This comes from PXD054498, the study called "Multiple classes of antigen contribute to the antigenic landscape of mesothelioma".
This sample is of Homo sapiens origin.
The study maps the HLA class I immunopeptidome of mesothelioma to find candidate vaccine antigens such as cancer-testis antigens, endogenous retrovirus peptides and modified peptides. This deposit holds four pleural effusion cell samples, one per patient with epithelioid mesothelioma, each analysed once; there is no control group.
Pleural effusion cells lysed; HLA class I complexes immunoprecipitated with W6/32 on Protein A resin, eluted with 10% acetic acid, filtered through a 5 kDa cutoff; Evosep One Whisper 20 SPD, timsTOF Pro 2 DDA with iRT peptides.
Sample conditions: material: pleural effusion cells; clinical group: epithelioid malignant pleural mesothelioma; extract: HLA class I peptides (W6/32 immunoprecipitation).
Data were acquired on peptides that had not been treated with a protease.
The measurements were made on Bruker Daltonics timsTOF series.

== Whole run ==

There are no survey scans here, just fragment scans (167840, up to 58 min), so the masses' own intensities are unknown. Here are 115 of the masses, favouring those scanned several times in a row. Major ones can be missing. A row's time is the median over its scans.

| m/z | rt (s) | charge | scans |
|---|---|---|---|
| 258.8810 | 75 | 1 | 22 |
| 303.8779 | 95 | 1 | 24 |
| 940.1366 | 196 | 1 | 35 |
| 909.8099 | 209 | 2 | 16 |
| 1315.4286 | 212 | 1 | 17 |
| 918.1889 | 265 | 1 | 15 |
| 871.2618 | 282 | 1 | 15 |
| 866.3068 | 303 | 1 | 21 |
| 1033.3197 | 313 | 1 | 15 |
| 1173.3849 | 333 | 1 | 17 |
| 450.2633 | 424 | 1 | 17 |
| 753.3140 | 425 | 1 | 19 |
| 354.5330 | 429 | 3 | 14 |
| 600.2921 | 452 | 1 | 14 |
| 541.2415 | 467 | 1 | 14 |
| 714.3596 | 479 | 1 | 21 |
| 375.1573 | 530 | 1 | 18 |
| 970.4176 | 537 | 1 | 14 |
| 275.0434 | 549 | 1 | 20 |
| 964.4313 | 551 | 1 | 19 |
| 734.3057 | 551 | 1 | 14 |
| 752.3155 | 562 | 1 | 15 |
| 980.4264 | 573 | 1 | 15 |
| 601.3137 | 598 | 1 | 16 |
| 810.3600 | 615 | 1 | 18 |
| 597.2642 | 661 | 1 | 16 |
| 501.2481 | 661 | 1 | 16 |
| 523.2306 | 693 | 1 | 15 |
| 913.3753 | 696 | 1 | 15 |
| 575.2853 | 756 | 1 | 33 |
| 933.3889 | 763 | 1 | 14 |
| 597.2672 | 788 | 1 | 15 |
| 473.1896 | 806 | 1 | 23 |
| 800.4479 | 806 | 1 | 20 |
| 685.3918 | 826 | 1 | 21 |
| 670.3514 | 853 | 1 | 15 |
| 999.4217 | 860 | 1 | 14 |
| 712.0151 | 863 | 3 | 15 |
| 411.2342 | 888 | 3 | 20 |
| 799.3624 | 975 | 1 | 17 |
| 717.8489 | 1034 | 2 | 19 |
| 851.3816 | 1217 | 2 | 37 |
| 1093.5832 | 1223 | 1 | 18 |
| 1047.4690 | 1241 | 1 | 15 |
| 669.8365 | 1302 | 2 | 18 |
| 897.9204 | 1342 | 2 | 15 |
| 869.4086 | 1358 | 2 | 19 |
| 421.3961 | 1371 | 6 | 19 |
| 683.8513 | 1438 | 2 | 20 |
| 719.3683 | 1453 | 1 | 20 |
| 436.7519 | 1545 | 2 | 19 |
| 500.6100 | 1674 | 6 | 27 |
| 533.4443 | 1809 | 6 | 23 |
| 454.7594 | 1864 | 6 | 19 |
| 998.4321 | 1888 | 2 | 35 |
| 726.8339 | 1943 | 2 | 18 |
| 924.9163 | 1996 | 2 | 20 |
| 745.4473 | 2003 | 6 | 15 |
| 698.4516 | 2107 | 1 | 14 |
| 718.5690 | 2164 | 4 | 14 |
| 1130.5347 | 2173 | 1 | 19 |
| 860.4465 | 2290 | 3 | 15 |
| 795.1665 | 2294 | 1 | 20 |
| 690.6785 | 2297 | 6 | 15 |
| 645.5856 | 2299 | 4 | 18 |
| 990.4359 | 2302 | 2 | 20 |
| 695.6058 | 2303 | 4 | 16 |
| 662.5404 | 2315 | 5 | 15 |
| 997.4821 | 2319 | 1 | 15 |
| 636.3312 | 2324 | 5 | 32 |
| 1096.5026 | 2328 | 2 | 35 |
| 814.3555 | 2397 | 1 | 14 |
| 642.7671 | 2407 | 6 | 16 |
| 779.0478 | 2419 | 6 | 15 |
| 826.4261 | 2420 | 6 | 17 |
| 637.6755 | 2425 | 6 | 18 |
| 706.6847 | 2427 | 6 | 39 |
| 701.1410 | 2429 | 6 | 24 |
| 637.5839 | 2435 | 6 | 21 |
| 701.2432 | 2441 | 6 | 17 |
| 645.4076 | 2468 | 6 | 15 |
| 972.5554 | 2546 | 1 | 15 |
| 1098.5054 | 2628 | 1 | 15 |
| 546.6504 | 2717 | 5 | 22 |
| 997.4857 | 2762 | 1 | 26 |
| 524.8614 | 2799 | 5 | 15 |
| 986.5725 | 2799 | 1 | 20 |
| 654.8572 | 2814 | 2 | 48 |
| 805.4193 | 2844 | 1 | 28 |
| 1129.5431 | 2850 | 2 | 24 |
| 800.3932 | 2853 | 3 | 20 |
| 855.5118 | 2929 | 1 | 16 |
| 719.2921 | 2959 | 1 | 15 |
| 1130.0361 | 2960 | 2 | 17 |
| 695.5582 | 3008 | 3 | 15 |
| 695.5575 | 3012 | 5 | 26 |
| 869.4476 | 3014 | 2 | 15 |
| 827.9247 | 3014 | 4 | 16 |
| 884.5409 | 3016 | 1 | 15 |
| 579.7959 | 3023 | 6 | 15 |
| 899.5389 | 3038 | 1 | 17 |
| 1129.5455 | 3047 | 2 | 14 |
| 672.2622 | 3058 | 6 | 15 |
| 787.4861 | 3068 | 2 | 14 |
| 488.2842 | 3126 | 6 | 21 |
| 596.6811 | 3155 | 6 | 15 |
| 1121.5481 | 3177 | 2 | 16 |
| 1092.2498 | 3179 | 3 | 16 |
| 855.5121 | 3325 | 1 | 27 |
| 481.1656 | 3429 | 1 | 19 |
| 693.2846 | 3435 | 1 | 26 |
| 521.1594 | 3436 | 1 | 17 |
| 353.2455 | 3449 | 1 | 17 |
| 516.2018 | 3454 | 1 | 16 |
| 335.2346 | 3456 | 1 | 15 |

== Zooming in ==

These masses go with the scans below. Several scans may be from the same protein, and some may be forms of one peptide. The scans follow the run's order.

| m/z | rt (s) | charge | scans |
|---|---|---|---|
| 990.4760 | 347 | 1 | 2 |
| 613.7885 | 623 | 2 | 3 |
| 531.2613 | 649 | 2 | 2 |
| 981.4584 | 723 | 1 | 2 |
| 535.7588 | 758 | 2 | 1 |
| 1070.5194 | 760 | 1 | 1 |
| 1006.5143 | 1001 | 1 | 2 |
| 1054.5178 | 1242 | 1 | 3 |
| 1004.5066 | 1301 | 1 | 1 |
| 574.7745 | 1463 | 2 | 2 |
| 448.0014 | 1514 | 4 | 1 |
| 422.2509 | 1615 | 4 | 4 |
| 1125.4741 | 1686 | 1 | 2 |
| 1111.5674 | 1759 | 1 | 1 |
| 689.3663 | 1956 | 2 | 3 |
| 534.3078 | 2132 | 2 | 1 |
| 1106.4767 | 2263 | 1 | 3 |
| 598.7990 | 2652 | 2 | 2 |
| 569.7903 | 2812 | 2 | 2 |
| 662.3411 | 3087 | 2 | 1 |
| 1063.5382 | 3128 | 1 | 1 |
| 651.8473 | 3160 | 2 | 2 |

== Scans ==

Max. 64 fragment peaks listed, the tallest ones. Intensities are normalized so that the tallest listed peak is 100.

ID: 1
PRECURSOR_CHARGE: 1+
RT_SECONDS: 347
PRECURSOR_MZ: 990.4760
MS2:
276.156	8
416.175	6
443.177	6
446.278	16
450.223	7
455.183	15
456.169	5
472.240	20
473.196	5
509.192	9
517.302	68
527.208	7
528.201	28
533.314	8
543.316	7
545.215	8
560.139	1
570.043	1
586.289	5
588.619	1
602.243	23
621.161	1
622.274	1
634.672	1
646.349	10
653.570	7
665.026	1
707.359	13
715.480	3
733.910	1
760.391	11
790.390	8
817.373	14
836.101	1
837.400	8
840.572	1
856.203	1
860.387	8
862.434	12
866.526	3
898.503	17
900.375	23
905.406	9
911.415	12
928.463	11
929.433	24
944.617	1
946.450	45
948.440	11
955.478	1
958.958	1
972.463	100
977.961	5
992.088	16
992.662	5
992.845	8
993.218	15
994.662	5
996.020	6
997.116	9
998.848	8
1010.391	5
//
Peak annotations:
y2+ +TR 276.156
y4+ +GI 446.278
y5+ +A 517.302
y6+ +E 646.349
y8+ +GG 760.391
b6+ 545.215
b7+ +G 602.243
b5-H2O+ 456.169
b6-H2O+ 527.208
p-H2O+ 972.463
Proposed peptides:
1. ETGGEAGITR, very high, 99%
Source protein: Zinc finger CCCH-type antiviral protein 1 (ZC3HAV1, Q7Z2W4)

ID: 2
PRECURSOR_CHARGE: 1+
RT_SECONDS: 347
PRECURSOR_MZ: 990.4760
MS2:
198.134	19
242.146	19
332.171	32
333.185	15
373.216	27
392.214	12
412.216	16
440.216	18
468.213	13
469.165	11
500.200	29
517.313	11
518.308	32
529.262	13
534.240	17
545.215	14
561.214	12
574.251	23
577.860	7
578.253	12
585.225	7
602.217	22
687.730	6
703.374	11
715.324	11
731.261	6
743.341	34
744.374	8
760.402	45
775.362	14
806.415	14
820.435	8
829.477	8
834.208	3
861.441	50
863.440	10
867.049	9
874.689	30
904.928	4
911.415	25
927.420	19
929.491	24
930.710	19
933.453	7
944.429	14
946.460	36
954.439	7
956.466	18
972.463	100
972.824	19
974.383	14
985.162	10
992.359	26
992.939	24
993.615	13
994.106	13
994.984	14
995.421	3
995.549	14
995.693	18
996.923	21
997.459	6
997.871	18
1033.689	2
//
Same precursor as scan 1 and at about the same time. Shared peaks include that scan's b6+, y5+ and y8+.
Peak annotations:
y5+ 517.313
y7+ +GE 703.374
y8+ +G 760.402
y9+ +T 861.441
b6+ 545.215
b8+ +GI 715.324
p-H2O+ 972.463
internal AGI 242.146
Proposed peptides:
1. ETGGEAGITR, very high, 99%
Source protein: Zinc finger CCCH-type antiviral protein 1 (ZC3HAV1, Q7Z2W4)

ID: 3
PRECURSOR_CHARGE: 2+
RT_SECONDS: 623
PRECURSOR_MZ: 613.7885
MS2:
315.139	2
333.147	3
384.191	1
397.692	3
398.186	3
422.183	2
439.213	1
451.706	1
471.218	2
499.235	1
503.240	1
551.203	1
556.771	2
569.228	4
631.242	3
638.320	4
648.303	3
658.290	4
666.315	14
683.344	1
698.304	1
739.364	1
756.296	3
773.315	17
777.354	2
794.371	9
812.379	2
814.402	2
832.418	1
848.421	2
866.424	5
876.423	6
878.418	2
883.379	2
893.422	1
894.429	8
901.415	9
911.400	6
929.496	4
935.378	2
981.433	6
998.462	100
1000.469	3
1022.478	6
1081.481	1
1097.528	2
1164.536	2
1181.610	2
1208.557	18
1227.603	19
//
Peak annotations:
y2+ +QW 333.147
y5+ +STH 658.290
y6+ +D 773.315
y7+ +K 901.415
y8+ +P 998.462
y9+ +V 1097.528
b8+ 894.429
b9+ +Q 1022.478
y2-H2O+ 315.139
y6-NH3+ 756.296
y8-NH3+ 981.433
b6-H2O+ 638.320
b7-H2O+ 739.364
b8-H2O+ 876.423
b9-NH3++ 503.240
a8+ 866.424
internal PKDSTH 666.315
Proposed peptides:
1. EVPKDSTHQW, very high, 99%
Source protein: Cyclic AMP-responsive element-binding protein 3 (CREB3, O43889)

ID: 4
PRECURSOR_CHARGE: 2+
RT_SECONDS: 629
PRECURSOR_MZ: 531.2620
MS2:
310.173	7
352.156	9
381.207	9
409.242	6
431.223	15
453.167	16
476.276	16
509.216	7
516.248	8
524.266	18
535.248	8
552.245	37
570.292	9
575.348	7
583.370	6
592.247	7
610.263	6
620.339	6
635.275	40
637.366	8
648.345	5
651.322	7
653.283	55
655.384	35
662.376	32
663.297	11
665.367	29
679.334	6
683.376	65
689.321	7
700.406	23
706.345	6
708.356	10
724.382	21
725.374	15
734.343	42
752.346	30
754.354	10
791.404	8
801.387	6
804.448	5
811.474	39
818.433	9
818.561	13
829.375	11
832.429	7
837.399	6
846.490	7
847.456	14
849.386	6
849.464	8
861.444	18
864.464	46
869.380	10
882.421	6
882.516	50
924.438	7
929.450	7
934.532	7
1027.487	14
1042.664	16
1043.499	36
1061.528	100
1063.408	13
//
Peak annotations:
y2+ +KY 310.173
y3+ +V 409.242
y6+ +DVT 724.382
y7+ +H 861.444
y7++ 431.223
b4+ 453.167
b5+ +V 552.245
b6+ +T 653.283
b7+ +V 752.346
b6-H2O+ 635.275
b7-H2O+ 734.343
p+ 1061.528
internal HDV 352.156
y6+ isotope 725.374
Proposed peptides:
1. AEHDVTVKY, very high, 99%
Source protein: Xaa-Arg dipeptidase (PM20D2, Q8IYS1)

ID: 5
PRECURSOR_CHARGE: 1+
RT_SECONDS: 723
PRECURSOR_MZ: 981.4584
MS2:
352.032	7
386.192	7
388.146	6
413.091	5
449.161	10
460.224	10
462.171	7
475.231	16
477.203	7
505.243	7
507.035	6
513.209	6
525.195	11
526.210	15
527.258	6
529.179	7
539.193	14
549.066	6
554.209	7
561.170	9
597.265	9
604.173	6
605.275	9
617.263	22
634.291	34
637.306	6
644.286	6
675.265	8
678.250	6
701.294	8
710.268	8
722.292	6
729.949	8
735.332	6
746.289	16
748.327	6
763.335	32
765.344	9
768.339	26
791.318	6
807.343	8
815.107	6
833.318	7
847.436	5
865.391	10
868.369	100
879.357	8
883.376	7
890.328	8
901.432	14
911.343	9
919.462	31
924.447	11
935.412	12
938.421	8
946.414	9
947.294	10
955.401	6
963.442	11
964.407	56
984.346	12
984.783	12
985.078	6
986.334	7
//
Peak annotations:
y6+ 605.275
y7+ +Y 768.339
y8+ +R 924.447
b5+ 505.243
b6+ +E 634.291
b7+ +E 763.335
b6-NH3+ 617.263
a7+ 735.332
p-H2O+ 963.442
Proposed peptides:
1. GRYAGEESL, very high, 99%
Source protein: Retinoic acid-induced protein 1 (RAI1, Q7Z5J4)

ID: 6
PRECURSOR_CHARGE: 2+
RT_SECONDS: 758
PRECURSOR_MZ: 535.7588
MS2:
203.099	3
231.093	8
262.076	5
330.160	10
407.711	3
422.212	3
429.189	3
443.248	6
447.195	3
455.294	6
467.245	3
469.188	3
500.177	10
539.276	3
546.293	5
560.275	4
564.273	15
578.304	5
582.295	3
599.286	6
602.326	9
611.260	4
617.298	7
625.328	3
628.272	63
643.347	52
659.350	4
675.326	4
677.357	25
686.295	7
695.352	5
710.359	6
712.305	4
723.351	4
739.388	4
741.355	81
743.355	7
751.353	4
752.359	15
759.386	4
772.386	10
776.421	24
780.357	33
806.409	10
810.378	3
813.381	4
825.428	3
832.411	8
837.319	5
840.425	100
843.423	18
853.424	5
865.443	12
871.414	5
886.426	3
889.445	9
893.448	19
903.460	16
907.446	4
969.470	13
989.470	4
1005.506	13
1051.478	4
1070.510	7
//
Peak annotations:
y4+ 500.177
y5+ +K 628.272
y6+ +L 741.355
y7+ +V 840.425
y8+ +E 969.470
b2+ +TE 231.093
b3+ +V 330.160
b4+ +L 443.248
b7+ +KNM[Oxidation] 832.411
b8+ +G 889.445
y5-CH4SO+ 564.273
y5-NH3+ 611.260
y6-CH4SO+ 677.357
y7-CH4SO+ 776.421
b7-H2O++ 407.711
b8-H2O+ 871.414
a2+ 203.099
p+ 1070.510
internal KNM[Oxidation]G 447.195
internal VLKN 455.294
Proposed peptides:
1. TEVLKNM[Oxidation]GY, very high, 99%
Source protein: Charged multivesicular body protein 4b (CHMP4B, Q9H444)

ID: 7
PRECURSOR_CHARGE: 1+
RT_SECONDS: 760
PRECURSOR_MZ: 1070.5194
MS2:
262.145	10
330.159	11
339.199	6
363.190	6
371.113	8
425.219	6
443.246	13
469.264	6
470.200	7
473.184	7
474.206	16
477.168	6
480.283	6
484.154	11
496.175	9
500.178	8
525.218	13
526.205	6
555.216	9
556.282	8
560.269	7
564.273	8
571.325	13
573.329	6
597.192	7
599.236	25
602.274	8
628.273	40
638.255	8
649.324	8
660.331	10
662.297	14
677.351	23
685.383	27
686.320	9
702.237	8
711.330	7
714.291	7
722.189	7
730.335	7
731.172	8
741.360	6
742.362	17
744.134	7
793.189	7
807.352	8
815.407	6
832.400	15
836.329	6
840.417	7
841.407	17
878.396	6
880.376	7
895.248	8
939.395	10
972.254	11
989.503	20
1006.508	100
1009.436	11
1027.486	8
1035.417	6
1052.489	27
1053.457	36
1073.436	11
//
The same neutral mass as scan 6, at another charge and at about the same time. Shared peaks include that scan's b3+, b4+, b7+, y4+, y5+, y6+ and y7+.
Peak annotations:
y4+ 500.178
y5+ +K 628.273
y6+ +L 741.360
y7+ +V 840.417
b3+ +TEV 330.159
b4+ +L 443.246
b5+ +K 571.325
b6+ +N 685.383
b7+ +M[Oxidation] 832.400
y5-CH4SO+ 564.273
y6-CH4SO+ 677.351
b7-NH3+ 815.407
p-CH4SO+ 1006.508
p-H2O+ 1052.489
p-NH3+ 1053.457
Proposed peptides:
1. TEVLKNM[Oxidation]GY, very high, 99%
Source protein: Charged multivesicular body protein 4b (CHMP4B, Q9H444)

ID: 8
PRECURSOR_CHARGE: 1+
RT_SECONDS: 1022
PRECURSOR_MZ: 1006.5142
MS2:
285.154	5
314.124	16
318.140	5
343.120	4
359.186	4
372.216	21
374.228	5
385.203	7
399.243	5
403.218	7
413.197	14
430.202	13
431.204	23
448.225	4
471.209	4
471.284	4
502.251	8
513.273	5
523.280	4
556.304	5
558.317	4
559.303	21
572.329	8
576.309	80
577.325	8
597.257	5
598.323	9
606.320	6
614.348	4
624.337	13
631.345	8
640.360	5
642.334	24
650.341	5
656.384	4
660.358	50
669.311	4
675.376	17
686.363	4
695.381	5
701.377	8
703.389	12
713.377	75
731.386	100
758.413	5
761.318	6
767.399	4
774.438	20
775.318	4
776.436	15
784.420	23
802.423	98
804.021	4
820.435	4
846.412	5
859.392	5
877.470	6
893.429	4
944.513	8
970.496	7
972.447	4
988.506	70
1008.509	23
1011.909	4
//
Peak annotations:
y5+ 576.309
y6+ +V 675.376
y8+ +TT 877.470
b5+ 559.303
b7+ +TA 731.386
b8+ +A 802.423
y4-H2O+ 430.202
y7-H2O+ 758.413
b4-H2O+ 413.197
b6-H2O+ 642.334
b7-H2O+ 713.377
b8-H2O+ 784.420
a7+ 703.389
a8+ 774.438
p-H2O+ 988.506
internal KTAA 372.216
Proposed peptides:
1. ETTVKTAAW, very high, 99%
Source protein: Tapasin-related protein (TAPBPL, Q9BX59)

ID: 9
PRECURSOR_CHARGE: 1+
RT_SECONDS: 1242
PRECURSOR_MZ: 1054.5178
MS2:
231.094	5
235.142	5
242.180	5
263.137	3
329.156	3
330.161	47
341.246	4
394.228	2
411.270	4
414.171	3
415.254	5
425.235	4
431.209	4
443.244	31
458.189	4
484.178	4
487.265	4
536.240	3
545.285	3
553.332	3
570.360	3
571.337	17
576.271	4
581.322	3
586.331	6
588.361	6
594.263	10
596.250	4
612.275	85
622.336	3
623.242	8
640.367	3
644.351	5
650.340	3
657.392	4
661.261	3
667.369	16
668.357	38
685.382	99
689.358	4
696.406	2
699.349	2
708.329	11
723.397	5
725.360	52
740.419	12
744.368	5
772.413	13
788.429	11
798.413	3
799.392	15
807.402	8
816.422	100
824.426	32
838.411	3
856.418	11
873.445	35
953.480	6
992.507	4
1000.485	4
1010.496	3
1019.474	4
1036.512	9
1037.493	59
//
Relative to scan 6, the neutral mass is about 15.99 Da lighter. Recurring here: that scan's b2+, b3+ and b4+. Shifted by that mass: scan 6's b7+ to 816.422, b8+ to 873.445, y4+ to 484.178, y5+ to 612.275, y6+ to 725.360.
Peak annotations:
y4+ 484.178
y5+ +K 612.275
y6+ +L 725.360
y7+ +V 824.426
y8+ +E 953.480
b2+ +TE 231.094
b3+ +V 330.161
b4+ +L 443.244
b5+ +K 571.337
b6+ +N 685.382
b7+ +M 816.422
b8+ +G 873.445
y6-NH3+ 708.329
y7-NH3+ 807.402
b4-H2O+ 425.235
b5-H2O+ 553.332
b6-H2O+ 667.369
b6-NH3+ 668.357
b7-H2O+ 798.413
b7-NH3+ 799.392
b8-NH3+ 856.418
a4+ 415.254
a6+ 657.392
a7+ 788.429
p-H2O+ 1036.512
p-NH3+ 1037.493
internal LK 242.180
internal VLK 341.246
internal KNMG 431.209
internal LKNM 487.265
Proposed peptides:
1. TEVLKNMGY, very high, 99%
Source protein: Charged multivesicular body protein 4b (CHMP4B, Q9H444)

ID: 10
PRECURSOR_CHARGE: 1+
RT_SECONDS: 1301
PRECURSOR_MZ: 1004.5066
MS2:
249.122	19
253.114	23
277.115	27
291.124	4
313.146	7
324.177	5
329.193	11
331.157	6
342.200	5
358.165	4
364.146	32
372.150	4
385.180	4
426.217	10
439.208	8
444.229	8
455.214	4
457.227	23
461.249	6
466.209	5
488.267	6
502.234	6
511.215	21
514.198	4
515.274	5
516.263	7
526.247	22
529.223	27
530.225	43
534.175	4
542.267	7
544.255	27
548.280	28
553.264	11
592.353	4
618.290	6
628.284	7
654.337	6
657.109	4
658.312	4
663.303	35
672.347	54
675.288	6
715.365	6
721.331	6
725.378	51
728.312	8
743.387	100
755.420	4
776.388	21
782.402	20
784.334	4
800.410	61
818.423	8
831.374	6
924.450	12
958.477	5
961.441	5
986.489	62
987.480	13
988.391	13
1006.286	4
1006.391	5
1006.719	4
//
Peak annotations:
y4+ 461.249
y5+ +S 548.280
y6+ +D 663.303
y7+ +L 776.388
b3+ +EVL 342.200
b4+ +D 457.227
b5+ +S 544.255
b6+ +K 672.347
b7+ +A 743.387
b8+ +G 800.410
b5-H2O+ 526.247
b6-H2O+ 654.337
b7-H2O+ 725.378
b8-H2O+ 782.402
a5+ 516.263
p-H2O+ 986.489
p-NH3+ 987.480
internal DSK-H2O 313.146
internal DSK 331.157
Proposed peptides:
1. EVLDSKAGW, very high, 99%
Source protein: Retinoic acid-induced protein 1 (RAI1, Q7Z5J4)

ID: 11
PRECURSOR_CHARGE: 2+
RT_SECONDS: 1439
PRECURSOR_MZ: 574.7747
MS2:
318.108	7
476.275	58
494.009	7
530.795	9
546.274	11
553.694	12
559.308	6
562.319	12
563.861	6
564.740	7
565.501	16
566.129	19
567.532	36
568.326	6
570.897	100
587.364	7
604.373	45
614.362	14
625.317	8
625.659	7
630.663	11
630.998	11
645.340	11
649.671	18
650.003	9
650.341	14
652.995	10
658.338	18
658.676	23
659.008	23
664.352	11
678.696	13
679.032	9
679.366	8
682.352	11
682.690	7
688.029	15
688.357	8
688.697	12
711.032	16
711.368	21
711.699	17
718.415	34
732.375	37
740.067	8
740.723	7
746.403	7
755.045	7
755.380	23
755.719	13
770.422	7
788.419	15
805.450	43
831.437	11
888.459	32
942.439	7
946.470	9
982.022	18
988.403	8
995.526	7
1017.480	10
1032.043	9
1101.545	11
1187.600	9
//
Peak annotations:
y4+ 546.274
y5+ +V 645.340
y6+ +S 732.375
y7+ +V 831.437
y8+ +G 888.459
b3+ +MEG 318.108
Proposed peptides:
1. MEGVSVGQRW, high, 90%
Source protein: Tetratricopeptide repeat protein 38 (TTC38, Q5R3I4)

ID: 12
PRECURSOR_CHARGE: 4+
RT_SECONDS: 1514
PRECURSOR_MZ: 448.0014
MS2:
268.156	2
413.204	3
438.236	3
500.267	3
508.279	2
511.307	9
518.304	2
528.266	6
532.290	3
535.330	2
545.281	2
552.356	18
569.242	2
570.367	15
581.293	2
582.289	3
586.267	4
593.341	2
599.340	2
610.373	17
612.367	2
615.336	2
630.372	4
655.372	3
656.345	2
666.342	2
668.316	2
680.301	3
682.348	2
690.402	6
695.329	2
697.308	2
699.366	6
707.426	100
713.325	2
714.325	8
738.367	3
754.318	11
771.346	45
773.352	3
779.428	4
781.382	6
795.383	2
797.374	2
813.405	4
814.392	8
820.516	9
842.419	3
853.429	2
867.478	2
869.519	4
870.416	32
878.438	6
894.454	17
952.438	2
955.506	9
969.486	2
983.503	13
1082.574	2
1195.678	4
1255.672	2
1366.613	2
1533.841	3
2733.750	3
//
Peak annotations:
y4+ 511.307
y5+ +V 610.373
y6+ +P 707.426
y7+ +L 820.516
b7+ 870.416
b8+ +V 969.486
b9+ +L 1082.574
y6-NH3+ 690.402
b6-NH3+ 738.367
a7+ 842.419
internal GQRW 528.266
internal PVARK 552.356
internal RWQD 586.267
Proposed peptides:
1. VGQRWQDVLPVARKH, high, 90%
Source protein: Tetratricopeptide repeat protein 38 (TTC38, Q5R3I4)

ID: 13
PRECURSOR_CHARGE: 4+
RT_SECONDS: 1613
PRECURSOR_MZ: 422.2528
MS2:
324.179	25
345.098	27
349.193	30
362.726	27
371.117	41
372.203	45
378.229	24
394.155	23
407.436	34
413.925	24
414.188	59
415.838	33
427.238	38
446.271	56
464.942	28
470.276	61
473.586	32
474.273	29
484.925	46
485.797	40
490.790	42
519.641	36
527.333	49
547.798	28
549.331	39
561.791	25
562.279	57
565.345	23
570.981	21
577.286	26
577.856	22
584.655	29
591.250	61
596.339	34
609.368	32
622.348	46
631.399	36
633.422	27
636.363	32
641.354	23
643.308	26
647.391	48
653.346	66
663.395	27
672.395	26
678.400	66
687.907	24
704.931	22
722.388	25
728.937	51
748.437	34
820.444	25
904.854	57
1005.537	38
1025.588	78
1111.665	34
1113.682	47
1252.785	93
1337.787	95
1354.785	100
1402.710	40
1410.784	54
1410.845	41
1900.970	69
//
Peak annotations: no assignments
Proposed peptides: no reliable match

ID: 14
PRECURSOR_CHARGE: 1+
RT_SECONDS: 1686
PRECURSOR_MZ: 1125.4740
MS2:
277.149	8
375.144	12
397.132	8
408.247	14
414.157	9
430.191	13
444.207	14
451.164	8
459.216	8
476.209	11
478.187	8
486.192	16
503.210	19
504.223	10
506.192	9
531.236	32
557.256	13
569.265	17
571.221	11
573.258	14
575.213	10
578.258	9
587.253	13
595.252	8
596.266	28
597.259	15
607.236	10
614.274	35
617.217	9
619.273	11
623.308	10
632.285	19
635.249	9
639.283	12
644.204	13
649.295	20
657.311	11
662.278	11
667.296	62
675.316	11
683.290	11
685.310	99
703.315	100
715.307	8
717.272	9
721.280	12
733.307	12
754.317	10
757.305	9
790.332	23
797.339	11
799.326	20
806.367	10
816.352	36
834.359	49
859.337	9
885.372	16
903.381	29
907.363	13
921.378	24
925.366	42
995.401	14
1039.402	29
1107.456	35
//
Peak annotations:
y5+ 595.252
y8+ +QDS 925.366
b4+ 444.207
b5+ +S 531.236
b6+ +T 632.285
b7+ +A 703.315
b8+ +M 834.359
b9+ +S 921.378
y8-H2O+ 907.363
b6-H2O+ 614.274
b7-H2O+ 685.310
b8-H2O+ 816.352
b9-H2O+ 903.381
a8+ 806.367
p-H2O+ 1107.456
internal DSTA 375.144
internal VQDS 430.191
Proposed peptides:
1. TVQDSTAMSW, very high, 99%
Source protein: SLP adapter and CSK-interacting membrane protein (SCIMP, Q6UWF3)

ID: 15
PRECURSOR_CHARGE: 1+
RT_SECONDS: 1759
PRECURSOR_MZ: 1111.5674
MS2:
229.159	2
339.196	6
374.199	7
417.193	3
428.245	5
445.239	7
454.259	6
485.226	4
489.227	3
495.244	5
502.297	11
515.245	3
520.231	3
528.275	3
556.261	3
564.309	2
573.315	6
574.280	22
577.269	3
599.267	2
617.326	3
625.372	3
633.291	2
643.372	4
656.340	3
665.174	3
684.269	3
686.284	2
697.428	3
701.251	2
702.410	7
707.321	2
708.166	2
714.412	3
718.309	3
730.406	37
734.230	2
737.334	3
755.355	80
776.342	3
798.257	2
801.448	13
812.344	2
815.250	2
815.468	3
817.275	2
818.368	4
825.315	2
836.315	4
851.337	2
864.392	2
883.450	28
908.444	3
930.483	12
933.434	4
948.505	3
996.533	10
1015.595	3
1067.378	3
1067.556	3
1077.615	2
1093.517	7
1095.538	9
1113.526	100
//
Peak annotations:
y4+ 495.244
y6+ +PY 755.355
y7+ +K 883.450
y8+ +I 996.533
b4+ 454.259
b5+ +Y 617.326
b6+ +I 730.406
b7+ +A 801.448
b8+ +E 930.483
y6-H2O+ 737.334
a6+ 702.410
internal PYI 374.199
internal PYIA 445.239
internal IKPY 502.297
internal PYIAE 574.280
Proposed peptides:
1. DIKPYIAEY, very high, 99%
Source protein: tRNA (adenine(37)-N6)-methyltransferase (TRMO, Q9BU70)

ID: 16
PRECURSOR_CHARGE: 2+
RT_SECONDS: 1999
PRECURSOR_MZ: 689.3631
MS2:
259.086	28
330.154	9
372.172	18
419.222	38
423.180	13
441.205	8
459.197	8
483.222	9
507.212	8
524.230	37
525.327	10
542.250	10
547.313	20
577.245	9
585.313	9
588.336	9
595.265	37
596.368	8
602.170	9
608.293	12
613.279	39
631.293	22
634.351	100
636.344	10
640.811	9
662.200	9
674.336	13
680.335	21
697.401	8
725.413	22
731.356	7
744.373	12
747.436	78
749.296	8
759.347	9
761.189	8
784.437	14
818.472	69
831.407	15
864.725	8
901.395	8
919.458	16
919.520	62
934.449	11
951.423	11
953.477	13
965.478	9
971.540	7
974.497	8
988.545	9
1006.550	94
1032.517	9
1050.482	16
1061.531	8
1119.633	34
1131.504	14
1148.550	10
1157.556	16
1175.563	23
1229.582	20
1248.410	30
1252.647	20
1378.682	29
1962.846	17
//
Peak annotations:
y4+ 419.222
y5+ +K 547.313
y6+ +S 634.351
y7+ +I 747.436
y8+ +A 818.472
y9+ +T 919.520
y10+ +S 1006.550
y11+ +I 1119.633
b2+ +EE 259.086
b3+ +I 372.172
b4+ +S 459.197
b6+ +TA 631.293
b7+ +I 744.373
b8+ +S 831.407
y10-H2O+ 988.545
b5-H2O+ 542.250
b6-H2O+ 613.279
Proposed peptides:
1. EEISTAISKPVGF, very high, 99%
Source protein: Charged multivesicular body protein 4b (CHMP4B, Q9H444) (or a close relative)
Another precursor seems to contribute: ETVVERM[Oxidation]LSNW/2 at m/z 690.33, with y7+ 951.423, b8+ 974.497, y8+ 1050.482, b9+ 1061.531, b10+ 1175.563

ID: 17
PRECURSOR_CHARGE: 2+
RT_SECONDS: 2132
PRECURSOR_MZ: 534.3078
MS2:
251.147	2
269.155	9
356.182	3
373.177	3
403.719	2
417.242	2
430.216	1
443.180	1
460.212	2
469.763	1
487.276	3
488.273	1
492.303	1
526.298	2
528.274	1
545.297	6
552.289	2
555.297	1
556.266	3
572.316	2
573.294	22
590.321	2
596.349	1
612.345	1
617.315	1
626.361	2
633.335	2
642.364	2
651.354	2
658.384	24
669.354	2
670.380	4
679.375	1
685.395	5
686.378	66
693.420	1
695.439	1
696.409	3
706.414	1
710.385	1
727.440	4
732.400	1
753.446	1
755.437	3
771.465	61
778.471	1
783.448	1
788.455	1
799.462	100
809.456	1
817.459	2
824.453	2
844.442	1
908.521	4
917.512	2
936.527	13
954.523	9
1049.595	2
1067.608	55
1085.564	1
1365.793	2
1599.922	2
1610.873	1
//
Peak annotations:
y2+ +HL 269.155
y6+ 695.439
b3+ +TRD 373.177
b4+ +S 460.212
b5+ +L 573.294
b6+ +L 686.378
b7+ +I 799.462
b8+ +H 936.527
y2-H2O+ 251.147
b4-NH3+ 443.180
b5-NH3+ 556.266
b6-NH3+ 669.354
a5+ 545.297
a6+ 658.384
a7+ 771.465
a8+ 908.521
p+ 1067.608
Proposed peptides:
1. TRDSLLIHL, very high, 99%
Source protein: Protein maestro (MRO, Q9BYG7)

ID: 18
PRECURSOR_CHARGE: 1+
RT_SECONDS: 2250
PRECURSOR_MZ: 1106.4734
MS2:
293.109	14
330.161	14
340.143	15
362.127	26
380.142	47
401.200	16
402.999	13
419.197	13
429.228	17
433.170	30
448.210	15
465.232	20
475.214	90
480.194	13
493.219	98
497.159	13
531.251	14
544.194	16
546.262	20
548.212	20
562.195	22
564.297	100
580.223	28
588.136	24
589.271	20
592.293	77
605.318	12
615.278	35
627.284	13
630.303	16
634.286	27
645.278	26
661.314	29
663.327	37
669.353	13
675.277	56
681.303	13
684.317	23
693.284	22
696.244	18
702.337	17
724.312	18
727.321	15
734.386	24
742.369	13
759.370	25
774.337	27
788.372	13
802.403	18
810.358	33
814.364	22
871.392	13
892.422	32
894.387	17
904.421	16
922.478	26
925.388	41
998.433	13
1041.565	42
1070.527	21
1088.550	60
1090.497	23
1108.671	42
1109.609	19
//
Peak annotations:
y6+ 727.321
y7+ +S 814.364
b2+ +YE 293.109
b3+ +S 380.142
b4+ +L 493.219
b5+ +V 592.293
b7+ +SM 810.358
b8+ +D 925.388
y4-H2O+ 497.159
b4-H2O+ 475.214
b6-H2O+ 661.314
a4+ 465.232
a5+ 564.297
internal ESL 330.161
internal ESLV 429.228
internal VSMD 433.170
Proposed peptides:
1. YESLVSMDY, very high, 99%
Source protein: Zinc finger protein 777 (ZNF777, Q9ULD5)

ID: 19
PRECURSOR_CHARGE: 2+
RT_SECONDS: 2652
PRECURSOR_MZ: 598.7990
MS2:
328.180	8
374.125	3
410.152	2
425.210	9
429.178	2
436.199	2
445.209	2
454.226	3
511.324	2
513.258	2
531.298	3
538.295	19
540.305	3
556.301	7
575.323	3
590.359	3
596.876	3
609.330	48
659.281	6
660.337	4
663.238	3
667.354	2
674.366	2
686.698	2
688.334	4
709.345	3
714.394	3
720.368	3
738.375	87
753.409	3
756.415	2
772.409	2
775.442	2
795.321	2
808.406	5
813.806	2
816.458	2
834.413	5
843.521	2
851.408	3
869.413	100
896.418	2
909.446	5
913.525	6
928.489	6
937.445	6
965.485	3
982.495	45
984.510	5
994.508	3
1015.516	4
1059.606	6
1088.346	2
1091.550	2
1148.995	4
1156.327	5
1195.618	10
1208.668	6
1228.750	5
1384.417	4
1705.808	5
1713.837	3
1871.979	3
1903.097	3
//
Peak annotations:
y3+ +RSY 425.210
y4+ +L 538.295
y5+ +A 609.330
y6+ +E 738.375
y7+ +M 869.413
y8+ +I 982.495
b3+ +DVI 328.180
b8+ 928.489
b9+ +S 1015.516
y6-H2O+ 720.368
y7-H2O+ 851.408
internal IMEA 445.209
Proposed peptides:
1. DVIMEALRSY, very high, 99%
Source protein: Chaperone Ric-8A (RIC8A, Q9NPQ8)

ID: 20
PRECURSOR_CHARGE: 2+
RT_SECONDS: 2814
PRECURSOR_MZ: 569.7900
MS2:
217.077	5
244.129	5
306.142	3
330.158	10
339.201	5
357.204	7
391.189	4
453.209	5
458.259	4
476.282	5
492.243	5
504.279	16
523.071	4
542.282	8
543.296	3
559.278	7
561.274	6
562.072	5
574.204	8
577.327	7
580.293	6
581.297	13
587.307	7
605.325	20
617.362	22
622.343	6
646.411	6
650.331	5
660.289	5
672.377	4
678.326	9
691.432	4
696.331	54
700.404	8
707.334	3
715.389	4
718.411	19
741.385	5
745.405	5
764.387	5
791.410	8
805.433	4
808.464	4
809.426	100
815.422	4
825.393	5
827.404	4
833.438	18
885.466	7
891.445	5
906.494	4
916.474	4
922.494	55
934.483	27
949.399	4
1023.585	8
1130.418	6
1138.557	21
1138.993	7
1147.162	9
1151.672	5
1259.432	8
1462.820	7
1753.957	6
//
Peak annotations:
y2+ +TW 306.142
y3+ +F 453.209
y4+ +K 581.297
y5+ +D 696.331
y6+ +L 809.426
y7+ +L 922.494
b2+ +SE 217.077
b3+ +L 330.158
b7+ 833.438
b8+ +T 934.483
y5-H2O+ 678.326
y6-H2O+ 791.410
b7-H2O+ 815.422
b8-H2O+ 916.474
a7+ 805.433
a8+ 906.494
p-NH3++ 561.274
p+ 1138.557
internal DK 244.129
internal LDK 357.204
internal DKF 391.189
internal DKFT 492.243
internal LDKF 504.279
Proposed peptides:
1. SELLDKFTW, very high, 99%
Source protein: Zinc finger CCCH-type antiviral protein 1 (ZC3HAV1, Q7Z2W4)

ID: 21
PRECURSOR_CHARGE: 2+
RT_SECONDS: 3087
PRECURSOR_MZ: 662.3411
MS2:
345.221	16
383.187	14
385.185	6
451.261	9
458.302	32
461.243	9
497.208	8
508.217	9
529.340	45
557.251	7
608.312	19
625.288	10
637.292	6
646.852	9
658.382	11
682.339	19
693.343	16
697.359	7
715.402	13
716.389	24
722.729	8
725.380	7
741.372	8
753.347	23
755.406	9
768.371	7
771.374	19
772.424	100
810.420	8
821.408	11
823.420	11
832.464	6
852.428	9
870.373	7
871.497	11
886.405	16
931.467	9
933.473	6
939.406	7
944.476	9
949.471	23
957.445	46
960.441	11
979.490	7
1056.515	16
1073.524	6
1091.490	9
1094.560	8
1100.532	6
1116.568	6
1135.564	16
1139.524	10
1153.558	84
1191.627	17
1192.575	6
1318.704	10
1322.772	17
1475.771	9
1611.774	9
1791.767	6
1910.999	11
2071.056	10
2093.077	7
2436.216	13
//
Peak annotations:
y3+ +KQW 461.243
y4+ +F 608.312
y5+ +Y 771.374
y6+ +D 886.405
y7+ +A 957.445
y8+ +V 1056.515
y9+ +P 1153.558
y7-H2O+ 939.406
y9-H2O+ 1135.564
internal PVAD 383.187
Proposed peptides:
1. GLPVADYFKQW, very high, 99%
Source protein: ERI1 exoribonuclease 3 (ERI3, O43414)

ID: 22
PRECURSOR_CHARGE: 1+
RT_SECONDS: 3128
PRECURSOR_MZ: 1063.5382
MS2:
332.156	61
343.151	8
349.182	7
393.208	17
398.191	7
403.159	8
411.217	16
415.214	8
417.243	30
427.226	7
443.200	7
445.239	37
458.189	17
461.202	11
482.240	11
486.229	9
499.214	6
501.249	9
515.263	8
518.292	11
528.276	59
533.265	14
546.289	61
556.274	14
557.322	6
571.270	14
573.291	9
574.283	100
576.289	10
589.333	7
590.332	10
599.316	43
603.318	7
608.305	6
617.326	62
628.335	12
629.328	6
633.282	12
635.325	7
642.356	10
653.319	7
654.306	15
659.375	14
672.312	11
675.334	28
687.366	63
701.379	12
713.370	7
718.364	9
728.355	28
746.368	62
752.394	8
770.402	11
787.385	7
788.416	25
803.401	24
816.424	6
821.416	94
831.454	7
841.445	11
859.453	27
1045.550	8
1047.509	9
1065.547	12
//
Peak annotations:
y5+ 653.319
y7+ +PA 821.416
b4+ 411.217
b5+ +Y 574.283
b6+ +I 687.366
b7+ +T 788.416
b8+ +A 859.453
y5-H2O+ 635.325
y7-H2O+ 803.401
b4-H2O+ 393.208
b5-H2O+ 556.274
b7-H2O+ 770.402
b8-H2O+ 841.445
a5+ 546.289
a6+ 659.375
a8+ 831.454
p-H2O+ 1045.550
internal PAY 332.156
internal IPAY 445.239
internal PAYITA 617.326
Proposed peptides:
1. EIPAYITAW, very high, 99%
Source protein: Solute carrier family 22 member 4 (SLC22A4, Q9H015)

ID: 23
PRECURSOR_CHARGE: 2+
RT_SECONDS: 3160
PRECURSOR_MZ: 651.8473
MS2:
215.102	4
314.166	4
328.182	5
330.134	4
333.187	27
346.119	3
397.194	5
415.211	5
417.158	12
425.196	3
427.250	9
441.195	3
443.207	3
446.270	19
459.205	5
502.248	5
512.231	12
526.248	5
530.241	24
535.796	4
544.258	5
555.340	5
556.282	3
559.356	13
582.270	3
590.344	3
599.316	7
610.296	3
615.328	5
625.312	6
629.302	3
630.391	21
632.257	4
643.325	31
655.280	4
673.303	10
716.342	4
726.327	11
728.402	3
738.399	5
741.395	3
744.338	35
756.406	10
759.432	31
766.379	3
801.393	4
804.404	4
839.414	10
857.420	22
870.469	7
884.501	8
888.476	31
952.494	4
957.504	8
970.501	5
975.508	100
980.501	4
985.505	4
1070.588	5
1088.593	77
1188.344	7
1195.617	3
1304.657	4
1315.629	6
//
Peak annotations:
y2+ +KW 333.187
y3+ +L 446.270
y4+ +I 559.356
y5+ +A 630.391
y6+ +E 759.432
y7+ +E 888.476
y8+ +S 975.508
y9+ +L 1088.593
b2+ +DV 215.102
b3+ +L 328.182
b4+ +S 415.211
b5+ +E 544.258
b6+ +E 673.303
b7+ +A 744.338
b8+ +I 857.420
b9+ +L 970.501
y7-H2O+ 870.469
y8-H2O+ 957.504
y9-H2O+ 1070.588
y9-H2O++ 535.796
b5-H2O+ 526.248
b6-H2O+ 655.280
b7-H2O+ 726.327
b8-H2O+ 839.414
b9-H2O+ 952.494
a7+ 716.342
p-NH3++ 643.325
internal EAI 314.166
internal SEE 346.119
internal SEEA 417.158
internal EAIL 427.250
internal EEAI 443.207
internal LSEE 459.205
Proposed peptides:
1. DVLSEEAILKW, very high, 99%
Source protein: eIF5-mimic protein 1 (BZW2, Q9Y6E2)

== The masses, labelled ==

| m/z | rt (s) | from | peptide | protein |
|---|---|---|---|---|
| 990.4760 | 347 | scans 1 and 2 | ETGGEAGITR | ZC3HAV1 |
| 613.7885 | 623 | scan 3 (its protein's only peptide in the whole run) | EVPKDSTHQW | CREB3 (rests on one peptide) |
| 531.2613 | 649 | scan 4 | AEHDVTVKY | PM20D2 |
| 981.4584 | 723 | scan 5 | GRYAGEESL | RAI1 |
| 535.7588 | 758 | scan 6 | TEVLKNM[Oxidation]GY | CHMP4B |
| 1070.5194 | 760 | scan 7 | TEVLKNM[Oxidation]GY | CHMP4B |
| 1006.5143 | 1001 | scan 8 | ETTVKTAAW | TAPBPL |
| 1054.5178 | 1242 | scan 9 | TEVLKNMGY | CHMP4B |
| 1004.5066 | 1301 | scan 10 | EVLDSKAGW | RAI1 |
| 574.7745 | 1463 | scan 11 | MEGVSVGQRW | TTC38 |
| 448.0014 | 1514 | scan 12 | VGQRWQDVLPVARKH | TTC38 |
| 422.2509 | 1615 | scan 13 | unknown | - |
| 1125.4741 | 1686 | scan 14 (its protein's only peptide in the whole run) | TVQDSTAMSW | SCIMP (rests on one peptide) |
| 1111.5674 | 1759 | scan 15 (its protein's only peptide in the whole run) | DIKPYIAEY | TRMO (rests on one peptide) |
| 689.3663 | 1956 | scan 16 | EEISTAISKPVGF | CHMP4B (or a close relative) |
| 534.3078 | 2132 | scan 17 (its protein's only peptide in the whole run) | TRDSLLIHL | MRO (rests on one peptide) |
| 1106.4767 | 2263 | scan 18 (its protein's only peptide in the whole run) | YESLVSMDY | ZNF777 (rests on one peptide) |
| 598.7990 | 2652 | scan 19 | DVIMEALRSY | RIC8A |
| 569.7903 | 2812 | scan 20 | SELLDKFTW | ZC3HAV1 |
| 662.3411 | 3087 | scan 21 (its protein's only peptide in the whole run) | GLPVADYFKQW | ERI3 (rests on one peptide) |
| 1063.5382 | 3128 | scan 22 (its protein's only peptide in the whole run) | EIPAYITAW | SLC22A4 (rests on one peptide) |
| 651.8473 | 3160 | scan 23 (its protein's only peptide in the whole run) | DVLSEEAILKW | BZW2 (rests on one peptide) |

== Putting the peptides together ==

- Scans 1, 2 and 20: 2 peptides of Zinc finger CCCH-type antiviral protein 1 (ZC3HAV1, Q7Z2W4). These scans cover residues 53-62 and 765-773 of its 902 residues.
- Scans 5 and 10: 2 peptides of Retinoic acid-induced protein 1 (RAI1, Q7Z5J4). These scans cover residues 110-118 and 906-914 of its 1906 residues.
- Scans 6, 7, 9 and 16: 2 peptides of Charged multivesicular body protein 4b (CHMP4B, Q9H444). These scans cover residues 103-111 and 143-155 of its 224 residues. 1 of the peptides could also come from a close relative.
- Scans 11 and 12: 2 peptides of Tetratricopeptide repeat protein 38 (TTC38, Q5R3I4). These scans cover residues 304-323 of its 469 residues.